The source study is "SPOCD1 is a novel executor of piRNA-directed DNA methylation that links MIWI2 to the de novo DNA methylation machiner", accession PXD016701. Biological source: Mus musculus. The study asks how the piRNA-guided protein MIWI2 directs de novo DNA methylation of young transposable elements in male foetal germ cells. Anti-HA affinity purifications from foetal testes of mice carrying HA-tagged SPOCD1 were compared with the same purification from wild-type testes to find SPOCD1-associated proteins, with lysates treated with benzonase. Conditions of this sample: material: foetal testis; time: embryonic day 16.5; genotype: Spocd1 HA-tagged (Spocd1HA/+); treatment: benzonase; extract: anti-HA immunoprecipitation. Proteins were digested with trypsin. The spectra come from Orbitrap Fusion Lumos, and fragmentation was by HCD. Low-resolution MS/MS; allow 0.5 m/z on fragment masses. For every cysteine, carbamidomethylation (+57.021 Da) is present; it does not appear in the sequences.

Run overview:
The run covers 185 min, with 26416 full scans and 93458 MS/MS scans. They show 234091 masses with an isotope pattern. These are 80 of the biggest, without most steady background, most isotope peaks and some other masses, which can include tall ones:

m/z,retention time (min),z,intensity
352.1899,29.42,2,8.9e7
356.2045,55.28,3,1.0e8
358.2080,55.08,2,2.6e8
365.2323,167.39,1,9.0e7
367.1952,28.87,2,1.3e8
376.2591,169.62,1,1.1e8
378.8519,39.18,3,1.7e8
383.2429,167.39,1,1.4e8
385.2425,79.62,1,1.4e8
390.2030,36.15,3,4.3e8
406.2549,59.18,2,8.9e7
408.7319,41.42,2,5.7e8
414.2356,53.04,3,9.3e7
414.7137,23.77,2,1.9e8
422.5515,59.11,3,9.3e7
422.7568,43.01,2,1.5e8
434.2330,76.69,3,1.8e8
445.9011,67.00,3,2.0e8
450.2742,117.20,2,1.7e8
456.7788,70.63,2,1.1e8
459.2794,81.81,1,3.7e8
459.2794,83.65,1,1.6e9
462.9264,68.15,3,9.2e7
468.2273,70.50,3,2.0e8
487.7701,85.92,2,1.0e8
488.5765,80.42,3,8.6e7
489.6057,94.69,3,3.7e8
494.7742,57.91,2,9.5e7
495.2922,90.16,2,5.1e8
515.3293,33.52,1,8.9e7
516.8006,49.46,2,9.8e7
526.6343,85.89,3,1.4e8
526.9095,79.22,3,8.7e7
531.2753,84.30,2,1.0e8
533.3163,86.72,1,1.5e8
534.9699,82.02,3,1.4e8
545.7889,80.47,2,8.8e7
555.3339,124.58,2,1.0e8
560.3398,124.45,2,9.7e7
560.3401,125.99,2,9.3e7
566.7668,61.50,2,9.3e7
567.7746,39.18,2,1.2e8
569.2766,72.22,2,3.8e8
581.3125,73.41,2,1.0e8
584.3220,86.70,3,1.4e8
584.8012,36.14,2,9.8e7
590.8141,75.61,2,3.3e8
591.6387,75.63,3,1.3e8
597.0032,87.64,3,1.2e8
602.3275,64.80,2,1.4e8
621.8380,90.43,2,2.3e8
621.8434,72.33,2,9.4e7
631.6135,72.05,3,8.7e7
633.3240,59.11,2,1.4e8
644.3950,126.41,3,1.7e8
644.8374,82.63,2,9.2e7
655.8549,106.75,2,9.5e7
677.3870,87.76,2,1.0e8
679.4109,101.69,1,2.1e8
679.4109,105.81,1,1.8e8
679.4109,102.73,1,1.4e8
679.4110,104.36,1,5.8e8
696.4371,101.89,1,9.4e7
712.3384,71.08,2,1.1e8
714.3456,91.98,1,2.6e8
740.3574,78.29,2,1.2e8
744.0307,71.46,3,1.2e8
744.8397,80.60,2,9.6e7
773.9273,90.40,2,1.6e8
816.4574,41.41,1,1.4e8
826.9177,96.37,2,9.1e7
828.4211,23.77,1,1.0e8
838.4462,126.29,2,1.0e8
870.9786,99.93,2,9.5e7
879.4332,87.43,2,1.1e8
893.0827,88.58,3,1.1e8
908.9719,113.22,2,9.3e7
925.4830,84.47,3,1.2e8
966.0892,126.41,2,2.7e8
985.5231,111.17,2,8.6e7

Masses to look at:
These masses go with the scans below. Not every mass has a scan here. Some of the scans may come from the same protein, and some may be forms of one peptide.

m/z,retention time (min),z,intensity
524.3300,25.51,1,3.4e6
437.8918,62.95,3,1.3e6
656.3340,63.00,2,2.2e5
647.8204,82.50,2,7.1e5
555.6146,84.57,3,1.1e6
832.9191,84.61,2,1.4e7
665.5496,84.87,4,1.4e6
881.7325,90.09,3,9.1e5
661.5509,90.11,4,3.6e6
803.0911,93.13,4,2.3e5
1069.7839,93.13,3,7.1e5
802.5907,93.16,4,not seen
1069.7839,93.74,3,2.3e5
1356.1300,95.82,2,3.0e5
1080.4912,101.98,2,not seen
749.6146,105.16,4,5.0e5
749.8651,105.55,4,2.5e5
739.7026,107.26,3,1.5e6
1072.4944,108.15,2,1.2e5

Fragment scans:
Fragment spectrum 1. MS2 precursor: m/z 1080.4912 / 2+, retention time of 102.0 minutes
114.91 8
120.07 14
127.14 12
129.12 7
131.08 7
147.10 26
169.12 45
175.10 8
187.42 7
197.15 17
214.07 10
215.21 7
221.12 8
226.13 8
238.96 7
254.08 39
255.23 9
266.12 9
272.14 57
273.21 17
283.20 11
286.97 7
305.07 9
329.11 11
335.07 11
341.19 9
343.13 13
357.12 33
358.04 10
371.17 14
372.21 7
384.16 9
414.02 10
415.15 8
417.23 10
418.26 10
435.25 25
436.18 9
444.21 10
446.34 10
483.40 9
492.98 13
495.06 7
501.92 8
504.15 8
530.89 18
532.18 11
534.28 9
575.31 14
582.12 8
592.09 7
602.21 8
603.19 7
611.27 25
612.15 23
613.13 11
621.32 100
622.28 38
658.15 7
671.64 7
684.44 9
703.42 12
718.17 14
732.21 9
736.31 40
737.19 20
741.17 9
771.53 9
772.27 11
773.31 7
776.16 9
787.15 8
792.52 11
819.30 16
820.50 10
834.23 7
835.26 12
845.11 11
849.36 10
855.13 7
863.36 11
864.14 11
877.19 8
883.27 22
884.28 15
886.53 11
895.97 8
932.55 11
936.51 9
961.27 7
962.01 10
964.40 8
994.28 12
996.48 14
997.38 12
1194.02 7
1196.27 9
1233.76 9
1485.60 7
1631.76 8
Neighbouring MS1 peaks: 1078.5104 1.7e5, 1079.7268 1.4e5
Fragment assignments: [(147.10, "a2"), (175.10, "b2 or y1"), (254.08, "b3-H2O or y2-H2O"), (272.14, "y2 or b3"), (343.13, "a4"), (371.17, "b4"), (417.23, "y3-H2O"), (435.25, "y3"), (436.18, "y3 iso1"), (534.28, "y4"), (621.32, "y5"), (622.28, "y5 iso1"), (658.15, "b7-NH3"), (732.21, "b8"), (736.31, "y6"), (737.19, "y6 iso1"), (787.15, "y14++"), (835.26, "a9"), (863.36, "b9"), (883.27, "y7"), (884.28, "y7 iso1"), (964.40, "b10"), (996.48, "y8"), (1485.60, "y13")]
Best match: SSPVCGSGMTSLLM(ox)N(deam)SVYPR
Confidence in the match: 0.98

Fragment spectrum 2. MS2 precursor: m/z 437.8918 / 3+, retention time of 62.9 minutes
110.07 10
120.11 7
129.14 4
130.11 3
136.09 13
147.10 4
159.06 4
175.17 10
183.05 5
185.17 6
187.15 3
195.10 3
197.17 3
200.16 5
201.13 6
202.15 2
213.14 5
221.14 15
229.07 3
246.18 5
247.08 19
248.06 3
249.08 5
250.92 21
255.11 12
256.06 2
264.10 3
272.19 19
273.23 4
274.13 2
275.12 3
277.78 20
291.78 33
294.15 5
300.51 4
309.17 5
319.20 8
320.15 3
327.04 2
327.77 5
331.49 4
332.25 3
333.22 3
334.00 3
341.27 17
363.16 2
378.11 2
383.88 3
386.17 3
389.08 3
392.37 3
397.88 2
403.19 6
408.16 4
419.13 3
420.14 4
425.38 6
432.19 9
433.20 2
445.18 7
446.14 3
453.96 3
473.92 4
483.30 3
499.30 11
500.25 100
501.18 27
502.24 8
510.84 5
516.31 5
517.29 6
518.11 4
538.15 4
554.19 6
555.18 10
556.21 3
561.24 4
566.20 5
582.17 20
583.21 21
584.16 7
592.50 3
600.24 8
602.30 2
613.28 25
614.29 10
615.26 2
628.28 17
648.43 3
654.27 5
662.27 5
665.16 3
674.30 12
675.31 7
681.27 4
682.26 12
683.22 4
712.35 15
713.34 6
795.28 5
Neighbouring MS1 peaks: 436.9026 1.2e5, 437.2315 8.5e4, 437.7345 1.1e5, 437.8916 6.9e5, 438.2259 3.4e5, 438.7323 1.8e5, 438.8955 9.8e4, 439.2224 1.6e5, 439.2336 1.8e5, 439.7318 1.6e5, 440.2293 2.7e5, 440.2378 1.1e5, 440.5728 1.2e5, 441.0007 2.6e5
Fragment assignments: [(110.07, "H immonium"), (136.09, "Y immonium"), (175.17, "y1"), (255.11, "y2-NH3"), (264.10, "a2"), (272.19, "y2"), (291.78, "b5-H2O++"), (341.27, "b6-H2O++ or y9+++"), (378.11, "a3"), (403.19, "y3"), (432.19, "parent-H2O+++"), (500.25, "y4"), (501.18, "y4 iso1"), (582.17, "b5-H2O"), (600.24, "b5"), (613.28, "y5"), (614.29, "y5 iso1"), (682.26, "b6-NH3"), (683.22, "b6-NH3 iso1"), (712.35, "y6"), (713.34, "y6 iso1")]
Best match: QYNGHVLPMPR
Confidence in the match: 0.99

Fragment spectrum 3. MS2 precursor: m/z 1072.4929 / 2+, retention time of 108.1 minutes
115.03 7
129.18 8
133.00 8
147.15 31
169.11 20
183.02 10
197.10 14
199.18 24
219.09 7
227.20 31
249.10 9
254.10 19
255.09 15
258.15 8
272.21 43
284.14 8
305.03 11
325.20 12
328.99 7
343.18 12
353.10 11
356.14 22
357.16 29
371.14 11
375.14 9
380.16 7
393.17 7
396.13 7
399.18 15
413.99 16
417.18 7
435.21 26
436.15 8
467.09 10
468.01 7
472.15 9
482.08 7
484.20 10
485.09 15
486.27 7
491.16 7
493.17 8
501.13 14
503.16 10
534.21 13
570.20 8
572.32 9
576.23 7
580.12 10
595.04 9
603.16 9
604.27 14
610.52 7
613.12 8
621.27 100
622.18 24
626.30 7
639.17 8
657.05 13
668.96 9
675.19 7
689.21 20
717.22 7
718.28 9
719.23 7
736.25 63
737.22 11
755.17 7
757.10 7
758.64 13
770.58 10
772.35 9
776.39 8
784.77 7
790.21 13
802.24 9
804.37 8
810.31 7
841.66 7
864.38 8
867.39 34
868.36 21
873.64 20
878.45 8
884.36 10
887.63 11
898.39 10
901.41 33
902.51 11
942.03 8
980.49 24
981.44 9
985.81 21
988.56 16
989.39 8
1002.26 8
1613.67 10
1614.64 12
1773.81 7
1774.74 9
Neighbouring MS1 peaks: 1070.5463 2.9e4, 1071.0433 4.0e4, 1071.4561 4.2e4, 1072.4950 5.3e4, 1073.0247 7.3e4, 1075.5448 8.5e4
Against scan 1, the neutral mass is about 16.00 Da lighter. Recurring here: scan 1's b4, y3, y4, y5 and y6. Shifted by that mass: that scan's y7 to 867.39, y8 to 980.49.
Fragment assignments: [(147.15, "a2"), (254.10, "b3-H2O or y2-H2O"), (272.21, "y2"), (343.18, "a4"), (353.10, "b4-H2O"), (371.14, "b4"), (417.18, "y3-H2O"), (435.21, "y3"), (436.15, "y3 iso1"), (503.16, "a5"), (534.21, "y4"), (570.20, "b6-H2O"), (604.27, "y5-NH3"), (621.27, "y5"), (622.18, "y5 iso1"), (675.19, "b7"), (718.28, "y6-H2O"), (736.25, "y6"), (737.22, "y6 iso1"), (867.39, "y7"), (868.36, "y7 iso1"), (878.45, "y16-H2O++"), (887.63, "y16++"), (980.49, "y8"), (981.44, "y8 iso1"), (1613.67, "y15"), (1614.64, "y15 iso1"), (1773.81, "y16"), (1774.74, "y16 iso1")]
Best match: SSPVCGSGMTSLLMN(deam)SVYPR
Confidence in the match: 0.98

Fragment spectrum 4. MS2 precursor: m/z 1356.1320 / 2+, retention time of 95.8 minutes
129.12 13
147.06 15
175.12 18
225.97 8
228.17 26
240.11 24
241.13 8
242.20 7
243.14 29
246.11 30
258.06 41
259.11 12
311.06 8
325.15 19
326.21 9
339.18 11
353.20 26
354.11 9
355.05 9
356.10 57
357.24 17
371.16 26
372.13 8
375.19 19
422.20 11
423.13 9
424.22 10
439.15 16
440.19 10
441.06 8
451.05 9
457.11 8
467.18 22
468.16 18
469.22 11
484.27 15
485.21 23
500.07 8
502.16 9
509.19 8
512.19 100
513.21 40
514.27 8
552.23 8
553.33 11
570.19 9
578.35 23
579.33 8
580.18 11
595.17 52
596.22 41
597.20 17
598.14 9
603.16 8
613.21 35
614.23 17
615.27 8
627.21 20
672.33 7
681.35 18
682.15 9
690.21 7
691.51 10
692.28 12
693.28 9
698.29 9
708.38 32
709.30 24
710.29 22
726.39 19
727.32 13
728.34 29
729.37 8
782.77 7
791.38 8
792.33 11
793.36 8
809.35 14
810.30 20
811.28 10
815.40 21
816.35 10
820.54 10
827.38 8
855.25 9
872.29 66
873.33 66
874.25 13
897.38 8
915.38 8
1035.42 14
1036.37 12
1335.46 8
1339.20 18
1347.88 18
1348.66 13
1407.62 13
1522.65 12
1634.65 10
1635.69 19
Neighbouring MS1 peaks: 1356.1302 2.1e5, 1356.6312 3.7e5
Fragment assignments: [(175.12, "y1"), (228.17, "y2-H2O"), (240.11, "b2-H2O"), (246.11, "y2"), (258.06, "b2"), (353.20, "b3-H2O"), (371.16, "b3"), (372.13, "b3 iso1"), (375.19, "y3"), (457.11, "a4"), (467.18, "b4-H2O"), (485.21, "b4"), (512.19, "y4"), (513.21, "y4 iso1"), (595.17, "b5-H2O"), (613.21, "b5"), (614.23, "b5 iso1"), (627.21, "y5"), (698.29, "a6"), (708.38, "b6-H2O"), (726.39, "b6"), (728.34, "y6"), (729.37, "y6 iso1"), (809.35, "b7-H2O"), (810.30, "b7-NH3"), (811.28, "b7-NH3 iso1"), (815.40, "y7"), (816.35, "y7 iso1"), (827.38, "b7"), (872.29, "y8"), (897.38, "b8-NH3"), (1035.42, "y9"), (1335.46, "y12"), (1634.65, "y15")]
Best match: EQINQLTSYIDASNVYGSTDHEAR
Confidence in the match: 0.99

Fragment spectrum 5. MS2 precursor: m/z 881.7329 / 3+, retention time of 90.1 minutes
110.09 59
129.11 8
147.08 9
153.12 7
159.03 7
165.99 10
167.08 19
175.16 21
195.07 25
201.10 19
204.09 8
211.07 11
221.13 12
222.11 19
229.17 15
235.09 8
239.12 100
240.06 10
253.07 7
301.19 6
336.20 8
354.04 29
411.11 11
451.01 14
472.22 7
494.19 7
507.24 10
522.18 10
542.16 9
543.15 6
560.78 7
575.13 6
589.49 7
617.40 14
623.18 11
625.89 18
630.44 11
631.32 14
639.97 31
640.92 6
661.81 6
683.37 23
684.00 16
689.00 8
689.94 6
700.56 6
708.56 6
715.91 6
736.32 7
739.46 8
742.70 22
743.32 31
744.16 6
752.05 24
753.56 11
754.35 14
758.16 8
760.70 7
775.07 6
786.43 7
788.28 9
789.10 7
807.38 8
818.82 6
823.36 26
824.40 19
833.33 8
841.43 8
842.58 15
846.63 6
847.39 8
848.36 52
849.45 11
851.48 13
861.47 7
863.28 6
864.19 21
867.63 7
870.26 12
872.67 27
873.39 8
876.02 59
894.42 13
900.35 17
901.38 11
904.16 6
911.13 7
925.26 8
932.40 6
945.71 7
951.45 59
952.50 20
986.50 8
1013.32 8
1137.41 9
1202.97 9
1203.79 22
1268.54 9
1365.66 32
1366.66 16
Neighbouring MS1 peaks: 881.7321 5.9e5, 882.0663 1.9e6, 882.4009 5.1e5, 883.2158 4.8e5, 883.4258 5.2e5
Fragment assignments: [(110.09, "H immonium"), (159.03, "W immonium"), (175.16, "y1"), (211.07, "a2"), (221.13, "b2-H2O"), (239.12, "b2"), (336.20, "b3-H2O"), (354.04, "b3"), (411.11, "b4"), (494.19, "b5-H2O"), (507.24, "b9++"), (522.18, "y4"), (623.18, "y5"), (625.89, "y11-H2O++"), (639.97, "b11++"), (683.37, "y12++"), (736.32, "y6"), (743.32, "y13-H2O++ or y13-NH3++"), (752.05, "y13++"), (786.43, "b7"), (823.36, "y7"), (848.36, "y22+++"), (872.67, "y15++"), (876.02, "parent-H2O+++"), (894.42, "y8"), (900.35, "b8"), (901.38, "b8 iso1"), (911.13, "b16++"), (951.45, "y9"), (952.50, "y9 iso1"), (986.50, "y17++"), (1013.32, "b9"), (1202.97, "y21++"), (1268.54, "y11"), (1365.66, "y12"), (1366.66, "y12 iso1")]
Best match: THDGTCNNLQHPMWGASLTAFER
Confidence in the match: 0.99

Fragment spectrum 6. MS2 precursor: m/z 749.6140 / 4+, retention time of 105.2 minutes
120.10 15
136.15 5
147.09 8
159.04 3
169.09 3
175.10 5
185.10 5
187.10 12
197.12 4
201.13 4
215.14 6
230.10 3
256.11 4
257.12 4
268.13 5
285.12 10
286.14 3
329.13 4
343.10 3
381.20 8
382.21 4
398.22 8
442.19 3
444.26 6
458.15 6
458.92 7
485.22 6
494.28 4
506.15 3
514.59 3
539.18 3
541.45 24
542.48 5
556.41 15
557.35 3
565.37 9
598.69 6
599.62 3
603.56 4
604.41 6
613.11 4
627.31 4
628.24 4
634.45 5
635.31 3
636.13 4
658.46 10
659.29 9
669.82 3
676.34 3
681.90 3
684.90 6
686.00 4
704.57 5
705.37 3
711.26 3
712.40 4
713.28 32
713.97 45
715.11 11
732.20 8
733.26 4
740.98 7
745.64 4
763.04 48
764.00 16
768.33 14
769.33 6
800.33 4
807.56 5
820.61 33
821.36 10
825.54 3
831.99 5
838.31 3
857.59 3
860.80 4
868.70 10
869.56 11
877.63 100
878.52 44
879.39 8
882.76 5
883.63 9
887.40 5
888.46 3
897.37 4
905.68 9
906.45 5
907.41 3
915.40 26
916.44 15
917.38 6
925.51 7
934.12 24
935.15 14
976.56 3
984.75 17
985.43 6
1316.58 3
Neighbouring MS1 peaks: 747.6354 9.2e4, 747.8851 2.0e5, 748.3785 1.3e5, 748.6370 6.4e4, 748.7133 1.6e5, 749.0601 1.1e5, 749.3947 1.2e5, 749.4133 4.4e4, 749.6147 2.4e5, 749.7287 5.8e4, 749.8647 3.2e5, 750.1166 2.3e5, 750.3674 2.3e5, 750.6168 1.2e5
Fragment assignments: [(120.10, "F immonium"), (136.15, "Y immonium"), (175.10, "y1"), (285.12, "b2"), (398.22, "b3"), (485.22, "b4"), (541.45, "y9++ or y15-H2O+++"), (556.41, "b10-H2O++"), (565.37, "b10++"), (711.26, "b6"), (713.28, "y13++"), (763.04, "y14++"), (768.33, "b7"), (769.33, "b7 iso1"), (820.61, "y15++"), (868.70, "y16-H2O++ or y16-NH3++"), (877.63, "y16++"), (897.37, "b8-H2O"), (915.40, "b8"), (916.44, "b8 iso1"), (934.12, "y17++"), (984.75, "y18++ or b19-H2O++")]
Best match: FHISPEGFLTINDVGTADAGRYECVAR
Confidence in the match: 0.99

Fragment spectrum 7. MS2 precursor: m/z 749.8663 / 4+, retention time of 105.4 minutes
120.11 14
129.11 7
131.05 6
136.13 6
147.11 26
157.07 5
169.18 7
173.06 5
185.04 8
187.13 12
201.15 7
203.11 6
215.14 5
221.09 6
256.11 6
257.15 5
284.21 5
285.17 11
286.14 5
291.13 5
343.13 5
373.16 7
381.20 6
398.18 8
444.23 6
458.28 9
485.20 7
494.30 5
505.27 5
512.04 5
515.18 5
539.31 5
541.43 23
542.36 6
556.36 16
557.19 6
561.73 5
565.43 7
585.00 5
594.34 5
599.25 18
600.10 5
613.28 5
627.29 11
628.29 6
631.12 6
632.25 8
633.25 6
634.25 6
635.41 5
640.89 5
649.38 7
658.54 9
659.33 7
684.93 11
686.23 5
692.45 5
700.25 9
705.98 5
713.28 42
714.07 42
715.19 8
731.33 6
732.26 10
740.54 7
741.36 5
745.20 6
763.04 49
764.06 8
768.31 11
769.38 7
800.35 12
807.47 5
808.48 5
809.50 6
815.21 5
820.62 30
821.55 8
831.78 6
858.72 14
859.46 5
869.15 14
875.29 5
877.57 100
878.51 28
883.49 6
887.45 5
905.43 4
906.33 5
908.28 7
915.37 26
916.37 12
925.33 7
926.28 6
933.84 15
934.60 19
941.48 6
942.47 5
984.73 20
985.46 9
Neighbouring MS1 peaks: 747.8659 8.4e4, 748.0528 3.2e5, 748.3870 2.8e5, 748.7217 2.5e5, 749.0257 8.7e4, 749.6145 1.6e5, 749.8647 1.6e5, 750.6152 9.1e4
Fragment assignments: [(120.11, "F immonium"), (136.13, "Y immonium"), (285.17, "b2"), (398.18, "b3"), (458.28, "b8++"), (485.20, "b4"), (505.27, "y4"), (541.43, "y9++ or y15-H2O+++"), (684.93, "y12++"), (713.28, "y13++"), (763.04, "y14++"), (768.31, "b7"), (820.62, "y15++"), (877.57, "y16++"), (915.37, "b8"), (916.37, "b8 iso1"), (933.84, "y17++"), (984.73, "y18++ or b19-H2O++")]
Best match: FHISPEGFLTINDVGTADAGRYECVAR via the M+1 peak
Confidence in the match: 0.98

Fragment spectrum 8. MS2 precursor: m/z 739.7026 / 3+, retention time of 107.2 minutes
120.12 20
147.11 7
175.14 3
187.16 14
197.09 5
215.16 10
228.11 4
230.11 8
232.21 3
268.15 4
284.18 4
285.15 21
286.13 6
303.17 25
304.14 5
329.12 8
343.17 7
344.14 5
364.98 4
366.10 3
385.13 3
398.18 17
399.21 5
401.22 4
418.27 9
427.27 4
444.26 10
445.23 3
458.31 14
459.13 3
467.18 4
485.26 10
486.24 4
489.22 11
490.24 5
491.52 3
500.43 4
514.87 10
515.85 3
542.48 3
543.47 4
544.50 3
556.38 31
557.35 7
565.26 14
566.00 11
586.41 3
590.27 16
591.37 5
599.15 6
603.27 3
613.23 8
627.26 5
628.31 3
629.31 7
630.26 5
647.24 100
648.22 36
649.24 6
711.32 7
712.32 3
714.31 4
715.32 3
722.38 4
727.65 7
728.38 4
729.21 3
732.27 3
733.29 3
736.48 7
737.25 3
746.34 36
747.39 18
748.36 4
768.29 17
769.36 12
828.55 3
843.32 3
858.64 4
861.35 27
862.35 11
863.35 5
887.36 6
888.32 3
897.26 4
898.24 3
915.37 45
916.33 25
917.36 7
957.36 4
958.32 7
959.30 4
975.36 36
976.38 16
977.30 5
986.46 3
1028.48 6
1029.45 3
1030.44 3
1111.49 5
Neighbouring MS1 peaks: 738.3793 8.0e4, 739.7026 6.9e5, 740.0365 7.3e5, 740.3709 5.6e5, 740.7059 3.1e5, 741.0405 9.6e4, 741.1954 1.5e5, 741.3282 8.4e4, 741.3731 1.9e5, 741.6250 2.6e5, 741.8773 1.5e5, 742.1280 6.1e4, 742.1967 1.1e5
Against scan 6, this peptide measures about 778.34 Da lighter. The peaks in common include scan 6's b2, b3, b4, b6, b7, b8, b10++ and y1.
Fragment assignments: [(120.12, "F immonium"), (175.14, "y1"), (215.16, "y2-NH3"), (285.15, "b2"), (303.17, "y3"), (398.18, "b3"), (399.21, "b3 iso1"), (418.27, "y4"), (458.31, "b8++"), (467.18, "b4-H2O"), (485.26, "b4"), (486.24, "b4 iso1"), (489.22, "y5"), (490.24, "y5 iso1"), (514.87, "b9++"), (556.38, "b10-H2O++"), (565.26, "b10++"), (590.27, "y6"), (591.37, "y6 iso1"), (647.24, "y7"), (648.22, "y7 iso1"), (711.32, "b6"), (712.32, "b6 iso1"), (746.34, "y8"), (747.39, "y8 iso1"), (768.29, "b7"), (843.32, "y9-H2O"), (861.35, "y9"), (862.35, "y9 iso1"), (915.37, "b8"), (916.33, "b8 iso1"), (975.36, "y10"), (976.38, "y10 iso1"), (1028.48, "b9"), (1029.45, "b9 iso1"), (1111.49, "b10-H2O")]
Best match: FHISPEGFLTINDVGTADAGR
Confidence in the match: 0.99

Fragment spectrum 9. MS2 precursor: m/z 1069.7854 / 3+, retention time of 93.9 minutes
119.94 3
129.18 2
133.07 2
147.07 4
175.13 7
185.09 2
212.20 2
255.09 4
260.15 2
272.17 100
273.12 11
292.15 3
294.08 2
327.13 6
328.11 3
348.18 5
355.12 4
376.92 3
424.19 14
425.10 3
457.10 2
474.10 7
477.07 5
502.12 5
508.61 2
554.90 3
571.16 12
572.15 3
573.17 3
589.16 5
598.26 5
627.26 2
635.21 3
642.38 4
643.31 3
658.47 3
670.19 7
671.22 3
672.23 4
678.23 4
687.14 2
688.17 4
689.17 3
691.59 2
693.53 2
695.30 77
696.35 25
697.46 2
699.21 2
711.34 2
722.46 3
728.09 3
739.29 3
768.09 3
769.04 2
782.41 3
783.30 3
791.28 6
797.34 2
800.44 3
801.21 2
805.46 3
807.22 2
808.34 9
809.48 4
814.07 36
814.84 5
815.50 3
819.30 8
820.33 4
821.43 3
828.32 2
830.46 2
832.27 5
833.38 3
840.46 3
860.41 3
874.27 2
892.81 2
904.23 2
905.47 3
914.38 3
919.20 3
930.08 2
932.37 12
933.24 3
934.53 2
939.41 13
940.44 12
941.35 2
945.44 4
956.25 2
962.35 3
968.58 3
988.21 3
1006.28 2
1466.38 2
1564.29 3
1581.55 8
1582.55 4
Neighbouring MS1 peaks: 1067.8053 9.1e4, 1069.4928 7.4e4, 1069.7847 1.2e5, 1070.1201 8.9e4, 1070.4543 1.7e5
Fragment assignments: [(175.13, "y1"), (255.09, "y2-NH3"), (272.17, "y2"), (598.26, "y5"), (672.23, "b6"), (695.30, "y6"), (696.35, "y6 iso1"), (808.34, "y7"), (809.48, "y7 iso1"), (814.07, "y14++"), (832.27, "b7"), (833.38, "b7 iso1"), (939.41, "y8"), (1006.28, "b9"), (1581.55, "b14"), (1582.55, "b14 iso1")]
Best match: FSDGQHCSSVCSNDPPCFSVMIPPNDPR
Confidence in the match: 0.90

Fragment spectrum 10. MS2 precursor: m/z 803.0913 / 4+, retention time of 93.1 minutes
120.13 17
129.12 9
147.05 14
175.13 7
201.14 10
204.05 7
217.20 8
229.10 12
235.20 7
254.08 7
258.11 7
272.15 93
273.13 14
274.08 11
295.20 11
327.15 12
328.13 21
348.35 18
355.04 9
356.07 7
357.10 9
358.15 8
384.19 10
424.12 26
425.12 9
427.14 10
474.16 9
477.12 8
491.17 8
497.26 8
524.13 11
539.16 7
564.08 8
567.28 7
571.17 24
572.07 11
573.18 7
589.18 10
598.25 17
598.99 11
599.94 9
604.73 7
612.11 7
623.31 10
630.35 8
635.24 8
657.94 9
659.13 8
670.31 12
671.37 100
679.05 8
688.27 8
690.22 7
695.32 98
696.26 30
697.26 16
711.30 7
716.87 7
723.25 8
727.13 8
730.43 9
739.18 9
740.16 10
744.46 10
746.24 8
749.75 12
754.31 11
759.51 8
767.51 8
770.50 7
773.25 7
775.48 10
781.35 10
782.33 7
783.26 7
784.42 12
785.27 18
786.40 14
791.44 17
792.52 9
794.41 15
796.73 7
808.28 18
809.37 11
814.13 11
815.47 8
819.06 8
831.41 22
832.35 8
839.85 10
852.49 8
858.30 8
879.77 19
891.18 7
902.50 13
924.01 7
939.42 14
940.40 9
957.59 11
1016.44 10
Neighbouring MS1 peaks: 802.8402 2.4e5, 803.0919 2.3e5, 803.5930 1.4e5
Fragment assignments: [(175.13, "y1"), (235.20, "b2"), (254.08, "y2-H2O"), (272.15, "y2"), (598.25, "y5"), (695.32, "y6"), (696.26, "y6 iso1"), (716.87, "y12++"), (808.28, "y7"), (809.37, "y7 iso1"), (839.85, "b15++"), (939.42, "y8"), (940.40, "y8 iso1")]
Best match: FSDGQHCSSVCSNDPPCFSVMIPPNDPR via the M+2 peak
Confidence in the match: 0.90

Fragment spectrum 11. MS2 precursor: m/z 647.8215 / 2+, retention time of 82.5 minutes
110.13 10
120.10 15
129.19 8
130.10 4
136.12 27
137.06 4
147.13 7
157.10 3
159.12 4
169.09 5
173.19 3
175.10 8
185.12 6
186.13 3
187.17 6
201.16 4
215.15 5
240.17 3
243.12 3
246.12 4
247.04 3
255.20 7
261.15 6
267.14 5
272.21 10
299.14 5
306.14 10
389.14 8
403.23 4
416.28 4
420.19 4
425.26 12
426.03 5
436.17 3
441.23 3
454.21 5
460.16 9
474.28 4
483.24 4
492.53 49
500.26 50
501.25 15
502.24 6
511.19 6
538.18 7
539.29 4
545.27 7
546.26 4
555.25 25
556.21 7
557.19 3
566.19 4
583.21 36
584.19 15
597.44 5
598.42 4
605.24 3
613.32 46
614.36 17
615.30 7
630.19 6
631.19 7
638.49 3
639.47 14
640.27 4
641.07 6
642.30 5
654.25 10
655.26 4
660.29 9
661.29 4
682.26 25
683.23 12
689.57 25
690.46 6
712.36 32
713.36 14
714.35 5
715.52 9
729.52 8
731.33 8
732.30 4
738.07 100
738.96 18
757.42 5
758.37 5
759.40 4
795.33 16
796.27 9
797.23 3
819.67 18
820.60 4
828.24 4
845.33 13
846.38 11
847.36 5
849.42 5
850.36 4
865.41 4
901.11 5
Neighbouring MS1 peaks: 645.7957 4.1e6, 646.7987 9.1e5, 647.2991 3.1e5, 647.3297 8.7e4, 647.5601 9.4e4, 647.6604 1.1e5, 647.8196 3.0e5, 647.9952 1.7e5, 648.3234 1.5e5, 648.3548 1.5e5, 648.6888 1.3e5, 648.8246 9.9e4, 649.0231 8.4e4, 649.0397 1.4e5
Against scan 2, the neutral mass is about 17.03 Da lighter. The peaks in common include that scan's y1, y2, y3, y4, y5 and y6. Moved by the same mass: scan 2's b5 to 583.21.
Fragment assignments: [(110.13, "H immonium"), (136.12, "Y immonium"), (157.10, "y1-H2O"), (175.10, "y1"), (272.21, "y2"), (389.14, "b3"), (403.23, "y3"), (425.26, "y7++"), (483.24, "y4-NH3"), (500.26, "y4"), (501.25, "y4 iso1"), (555.25, "a5"), (566.19, "b5-NH3"), (583.21, "b5"), (584.19, "b5 iso1"), (613.32, "y5"), (614.36, "y5 iso1"), (654.25, "a6"), (682.26, "b6"), (683.23, "b6 iso1"), (712.36, "y6"), (713.36, "y6 iso1"), (795.33, "b7"), (796.27, "b7 iso1"), (849.42, "y7")]
Best match: (pyro)-QYNGHVLPMPR
Confidence in the match: 0.99

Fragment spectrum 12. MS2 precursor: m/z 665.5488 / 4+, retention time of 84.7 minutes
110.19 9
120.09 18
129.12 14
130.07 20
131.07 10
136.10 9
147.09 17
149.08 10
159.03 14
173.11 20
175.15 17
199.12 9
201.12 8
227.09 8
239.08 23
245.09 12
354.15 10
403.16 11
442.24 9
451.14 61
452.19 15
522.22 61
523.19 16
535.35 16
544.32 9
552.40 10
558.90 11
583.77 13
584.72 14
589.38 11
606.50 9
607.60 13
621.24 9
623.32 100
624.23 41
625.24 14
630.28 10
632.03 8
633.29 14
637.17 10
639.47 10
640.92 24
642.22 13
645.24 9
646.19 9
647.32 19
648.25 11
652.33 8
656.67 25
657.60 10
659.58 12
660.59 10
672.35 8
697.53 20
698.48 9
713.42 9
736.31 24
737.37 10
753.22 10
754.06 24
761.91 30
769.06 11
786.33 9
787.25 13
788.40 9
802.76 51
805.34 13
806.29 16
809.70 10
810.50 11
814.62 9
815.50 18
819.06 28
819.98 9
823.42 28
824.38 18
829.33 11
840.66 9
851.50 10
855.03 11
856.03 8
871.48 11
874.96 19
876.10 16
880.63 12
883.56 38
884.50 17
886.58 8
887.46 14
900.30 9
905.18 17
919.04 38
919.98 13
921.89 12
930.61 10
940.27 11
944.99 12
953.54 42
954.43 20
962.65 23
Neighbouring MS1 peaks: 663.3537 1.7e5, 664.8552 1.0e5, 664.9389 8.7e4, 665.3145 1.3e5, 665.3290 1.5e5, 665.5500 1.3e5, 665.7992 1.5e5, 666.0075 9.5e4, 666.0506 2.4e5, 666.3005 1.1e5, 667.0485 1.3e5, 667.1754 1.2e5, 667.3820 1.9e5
Relative to scan 5, the neutral mass is about 15.99 Da heavier. The peaks in common include scan 5's b2, b3, b8, y1, y4, y5, y6 and y7. Moved by the same mass, divided by the ion's charge: that scan's b16++ to 919.04, y15++ to 880.63.
Fragment assignments: [(120.09, "F immonium"), (159.03, "W immonium"), (175.15, "y1"), (239.08, "b2"), (354.15, "b3"), (451.14, "y3"), (452.19, "y3 iso1"), (522.22, "y4"), (523.19, "y4 iso1"), (623.32, "y5"), (624.23, "y5 iso1"), (736.31, "y6"), (737.37, "y6 iso1"), (761.91, "b13++"), (786.33, "b7 or b21+++"), (823.42, "y7"), (824.38, "y7 iso1"), (855.03, "b14++"), (880.63, "y15++"), (883.56, "b15++"), (900.30, "b8"), (919.04, "b16++"), (953.54, "b17-H2O++"), (962.65, "b17++")]
Best match: THDGTCNNLQHPM(ox)WGASLTAFER
Confidence in the match: 0.99

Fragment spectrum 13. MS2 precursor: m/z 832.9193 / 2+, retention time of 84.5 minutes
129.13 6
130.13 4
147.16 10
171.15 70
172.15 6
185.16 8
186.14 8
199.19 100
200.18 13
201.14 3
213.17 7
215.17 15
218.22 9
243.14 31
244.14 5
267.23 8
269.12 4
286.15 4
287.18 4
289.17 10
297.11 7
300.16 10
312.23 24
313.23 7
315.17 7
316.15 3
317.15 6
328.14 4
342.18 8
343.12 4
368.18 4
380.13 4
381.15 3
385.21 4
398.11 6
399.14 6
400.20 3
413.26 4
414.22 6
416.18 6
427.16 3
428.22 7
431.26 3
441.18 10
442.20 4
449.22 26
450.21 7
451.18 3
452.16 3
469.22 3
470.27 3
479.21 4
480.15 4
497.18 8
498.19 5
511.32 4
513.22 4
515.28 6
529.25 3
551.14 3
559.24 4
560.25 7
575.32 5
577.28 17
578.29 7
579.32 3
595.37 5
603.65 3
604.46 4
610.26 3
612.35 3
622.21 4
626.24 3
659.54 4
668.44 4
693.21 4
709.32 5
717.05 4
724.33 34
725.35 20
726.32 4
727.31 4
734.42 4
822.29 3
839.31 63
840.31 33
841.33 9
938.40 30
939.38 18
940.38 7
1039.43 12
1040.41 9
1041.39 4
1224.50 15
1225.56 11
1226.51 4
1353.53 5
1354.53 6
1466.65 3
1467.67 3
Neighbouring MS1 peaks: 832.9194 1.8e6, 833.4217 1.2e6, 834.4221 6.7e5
Fragment assignments: [(129.13, "y1-H2O"), (147.16, "y1"), (171.15, "a2"), (199.19, "b2"), (218.22, "y2"), (289.17, "y3"), (312.23, "b3"), (413.26, "a4"), (431.26, "y4-H2O"), (441.18, "b4"), (442.20, "b4 iso1"), (449.22, "y4"), (450.21, "y4 iso1"), (470.27, "a5"), (559.24, "y5-H2O"), (560.25, "y5-NH3"), (577.28, "y5"), (578.29, "y5 iso1"), (626.24, "b6"), (709.32, "b7-H2O"), (724.33, "y6"), (725.35, "y6 iso1"), (822.29, "y7-NH3"), (839.31, "y7"), (840.31, "y7 iso1"), (938.40, "y8"), (939.38, "y8 iso1"), (1039.43, "y9"), (1040.41, "y9 iso1"), (1224.50, "y11"), (1225.56, "y11 iso1"), (1353.53, "y12"), (1466.65, "y13"), (1467.67, "y13 iso1")]
Best match: VVIEGQTVDFQCAAK
Confidence in the match: 0.99

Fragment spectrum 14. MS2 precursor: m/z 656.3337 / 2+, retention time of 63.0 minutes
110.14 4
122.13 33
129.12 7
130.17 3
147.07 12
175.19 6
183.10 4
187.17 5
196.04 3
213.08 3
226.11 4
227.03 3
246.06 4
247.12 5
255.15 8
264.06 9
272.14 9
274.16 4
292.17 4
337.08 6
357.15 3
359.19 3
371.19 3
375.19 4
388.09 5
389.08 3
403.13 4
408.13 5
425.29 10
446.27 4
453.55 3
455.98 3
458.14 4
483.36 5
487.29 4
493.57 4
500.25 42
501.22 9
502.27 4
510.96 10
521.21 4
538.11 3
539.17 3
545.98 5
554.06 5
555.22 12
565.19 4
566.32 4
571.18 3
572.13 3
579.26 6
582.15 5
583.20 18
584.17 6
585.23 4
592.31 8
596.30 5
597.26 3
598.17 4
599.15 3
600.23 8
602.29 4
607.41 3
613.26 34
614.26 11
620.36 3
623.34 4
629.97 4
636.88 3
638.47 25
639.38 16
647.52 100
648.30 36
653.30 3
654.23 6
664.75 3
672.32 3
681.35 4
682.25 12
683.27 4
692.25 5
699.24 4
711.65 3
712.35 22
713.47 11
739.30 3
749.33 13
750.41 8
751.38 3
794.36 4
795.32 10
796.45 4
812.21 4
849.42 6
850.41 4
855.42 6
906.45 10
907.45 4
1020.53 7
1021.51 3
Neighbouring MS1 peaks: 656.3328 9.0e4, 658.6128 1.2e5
Same neutral mass as scan 2, in a different charge state and at about the same time. Shared peaks include that scan's b5, y1, y2, y3, y4, y5 and y6.
Fragment assignments: [(175.19, "y1"), (255.15, "y2-NH3"), (264.06, "a2"), (272.14, "y2"), (274.16, "b2-H2O"), (292.17, "b2"), (388.09, "b3-H2O"), (403.13, "y3"), (425.29, "y7++"), (500.25, "y4"), (501.22, "y4 iso1"), (510.96, "y9++"), (582.15, "b5-H2O"), (583.20, "b5-NH3"), (584.17, "b5-NH3 iso1"), (592.31, "y10++"), (596.30, "y5-NH3"), (600.23, "b5"), (613.26, "y5"), (614.26, "y5 iso1"), (647.52, "parent-H2O++"), (681.35, "b6-H2O"), (682.25, "b6-NH3"), (683.27, "b6-NH3 iso1"), (699.24, "b6"), (712.35, "y6"), (713.47, "y6 iso1"), (794.36, "b7-H2O"), (795.32, "b7-NH3"), (796.45, "b7-NH3 iso1"), (849.42, "y7"), (850.41, "y7 iso1"), (906.45, "y8"), (907.45, "y8 iso1"), (1020.53, "y9"), (1021.51, "y9 iso1")]
Best match: QYNGHVLPMPR
Confidence in the match: 0.99

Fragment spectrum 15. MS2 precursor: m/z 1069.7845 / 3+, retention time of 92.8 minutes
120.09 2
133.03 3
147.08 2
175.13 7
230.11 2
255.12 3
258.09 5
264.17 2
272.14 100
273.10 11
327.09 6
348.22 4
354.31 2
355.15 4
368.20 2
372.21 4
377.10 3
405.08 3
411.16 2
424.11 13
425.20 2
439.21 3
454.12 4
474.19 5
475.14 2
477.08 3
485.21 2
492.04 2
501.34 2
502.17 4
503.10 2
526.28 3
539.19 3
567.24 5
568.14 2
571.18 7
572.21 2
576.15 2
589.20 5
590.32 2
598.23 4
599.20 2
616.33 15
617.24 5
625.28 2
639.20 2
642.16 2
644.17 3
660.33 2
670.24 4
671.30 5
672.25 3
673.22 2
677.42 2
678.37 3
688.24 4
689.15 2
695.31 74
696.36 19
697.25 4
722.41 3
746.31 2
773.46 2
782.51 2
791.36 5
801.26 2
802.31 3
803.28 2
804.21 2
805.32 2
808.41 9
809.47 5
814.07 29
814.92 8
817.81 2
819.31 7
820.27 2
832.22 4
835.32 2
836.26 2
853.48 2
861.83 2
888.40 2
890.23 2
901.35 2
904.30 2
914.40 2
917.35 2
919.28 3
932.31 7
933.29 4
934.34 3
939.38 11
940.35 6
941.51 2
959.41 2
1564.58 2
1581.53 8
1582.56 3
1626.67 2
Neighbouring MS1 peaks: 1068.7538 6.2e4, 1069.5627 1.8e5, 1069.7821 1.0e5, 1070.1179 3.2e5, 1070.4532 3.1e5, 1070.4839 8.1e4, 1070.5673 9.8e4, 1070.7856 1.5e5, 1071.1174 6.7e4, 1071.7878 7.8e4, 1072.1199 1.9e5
The same precursor as scan 9. The peaks in common include scan 9's b14, y1, y2, y5, y6, y7, y8 and y14++.
Fragment assignments: [(175.13, "y1"), (255.12, "y2-NH3"), (272.14, "y2"), (348.22, "y6++"), (598.23, "y5"), (599.20, "y5 iso1"), (678.37, "y6-NH3"), (695.31, "y6"), (696.36, "y6 iso1"), (808.41, "y7"), (809.47, "y7 iso1"), (814.07, "y14++"), (832.22, "b7"), (888.40, "b16++"), (901.35, "b8-H2O"), (919.28, "b8"), (939.38, "y8"), (940.35, "y8 iso1"), (1581.53, "b14"), (1582.56, "b14 iso1")]
Best match: FSDGQHCSSVCSNDPPCFSVMIPPNDPR
Confidence in the match: 0.90

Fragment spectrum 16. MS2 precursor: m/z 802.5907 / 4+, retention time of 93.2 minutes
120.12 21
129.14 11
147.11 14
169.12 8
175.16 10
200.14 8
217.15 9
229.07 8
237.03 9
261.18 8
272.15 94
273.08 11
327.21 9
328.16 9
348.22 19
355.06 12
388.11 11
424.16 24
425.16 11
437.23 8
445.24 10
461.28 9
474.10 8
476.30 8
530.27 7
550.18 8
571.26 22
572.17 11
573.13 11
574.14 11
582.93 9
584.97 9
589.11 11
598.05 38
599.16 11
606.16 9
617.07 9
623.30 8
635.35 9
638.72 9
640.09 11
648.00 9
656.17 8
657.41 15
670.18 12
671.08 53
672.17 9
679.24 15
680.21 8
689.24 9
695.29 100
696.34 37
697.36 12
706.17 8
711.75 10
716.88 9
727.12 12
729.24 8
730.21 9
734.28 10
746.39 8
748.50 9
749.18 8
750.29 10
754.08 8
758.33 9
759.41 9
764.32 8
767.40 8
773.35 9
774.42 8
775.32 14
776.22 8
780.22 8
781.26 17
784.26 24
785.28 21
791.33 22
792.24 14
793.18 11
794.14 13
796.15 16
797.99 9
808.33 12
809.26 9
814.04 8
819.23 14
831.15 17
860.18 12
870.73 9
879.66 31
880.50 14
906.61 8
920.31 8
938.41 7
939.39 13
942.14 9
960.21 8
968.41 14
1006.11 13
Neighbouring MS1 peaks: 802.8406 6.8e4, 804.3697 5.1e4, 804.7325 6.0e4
Same neutral mass as scan 9, in a different charge state. The peaks in common include that scan's y1, y2, y5, y6, y7 and y8.
Fragment assignments: [(175.16, "y1"), (272.15, "y2"), (598.05, "y5"), (599.16, "y5 iso1"), (695.29, "y6"), (696.34, "y6 iso1"), (791.33, "b14++ or y7-NH3"), (808.33, "y7"), (879.66, "b16-H2O++ or b16-NH3++"), (939.39, "y8"), (968.41, "b17++")]
Best match: FSDGQHCSSVCSNDPPCFSVMIPPNDPR
Confidence in the match: 0.90

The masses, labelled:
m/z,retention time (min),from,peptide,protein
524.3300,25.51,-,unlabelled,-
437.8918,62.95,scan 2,QYNGHVLPMPR,Pxdn
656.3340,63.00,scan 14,QYNGHVLPMPR,Pxdn
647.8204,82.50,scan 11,(pyro)-QYNGHVLPMPR,Pxdn
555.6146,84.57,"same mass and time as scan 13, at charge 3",VVIEGQTVDFQCAAK,Pxdn
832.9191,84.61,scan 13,VVIEGQTVDFQCAAK,Pxdn
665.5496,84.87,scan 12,THDGTCNNLQHPM(ox)WGASLTAFER,Pxdn
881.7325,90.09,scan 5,THDGTCNNLQHPMWGASLTAFER,Pxdn
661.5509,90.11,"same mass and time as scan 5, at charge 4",THDGTCNNLQHPMWGASLTAFER,Pxdn
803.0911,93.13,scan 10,FSDGQHCSSVCSNDPPCFSVMIPPNDPR via the M+2 peak,Pxdn
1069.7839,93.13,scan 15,FSDGQHCSSVCSNDPPCFSVMIPPNDPR,Pxdn
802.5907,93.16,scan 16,FSDGQHCSSVCSNDPPCFSVMIPPNDPR,Pxdn
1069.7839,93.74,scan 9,FSDGQHCSSVCSNDPPCFSVMIPPNDPR,Pxdn
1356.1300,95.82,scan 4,EQINQLTSYIDASNVYGSTDHEAR,Pxdn
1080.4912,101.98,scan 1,SSPVCGSGMTSLLM(ox)N(deam)SVYPR,Pxdn
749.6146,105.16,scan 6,FHISPEGFLTINDVGTADAGRYECVAR,Pxdn
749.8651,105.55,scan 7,FHISPEGFLTINDVGTADAGRYECVAR via the M+1 peak,Pxdn
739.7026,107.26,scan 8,FHISPEGFLTINDVGTADAGR,Pxdn
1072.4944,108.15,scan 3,SSPVCGSGMTSLLMN(deam)SVYPR,Pxdn

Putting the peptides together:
- Scans 1, 2, 3, 4, 5, 6, 7, 8, 9, 10, 11, 12, 13, 14, 15 and 16: 8 peptides of Peroxidasin homolog (Pxdn, Q3UQ28). These scans cover residues 440-454, 568-594, 740-762, 783-793, 838-865 and 878-921 of its 1475 residues.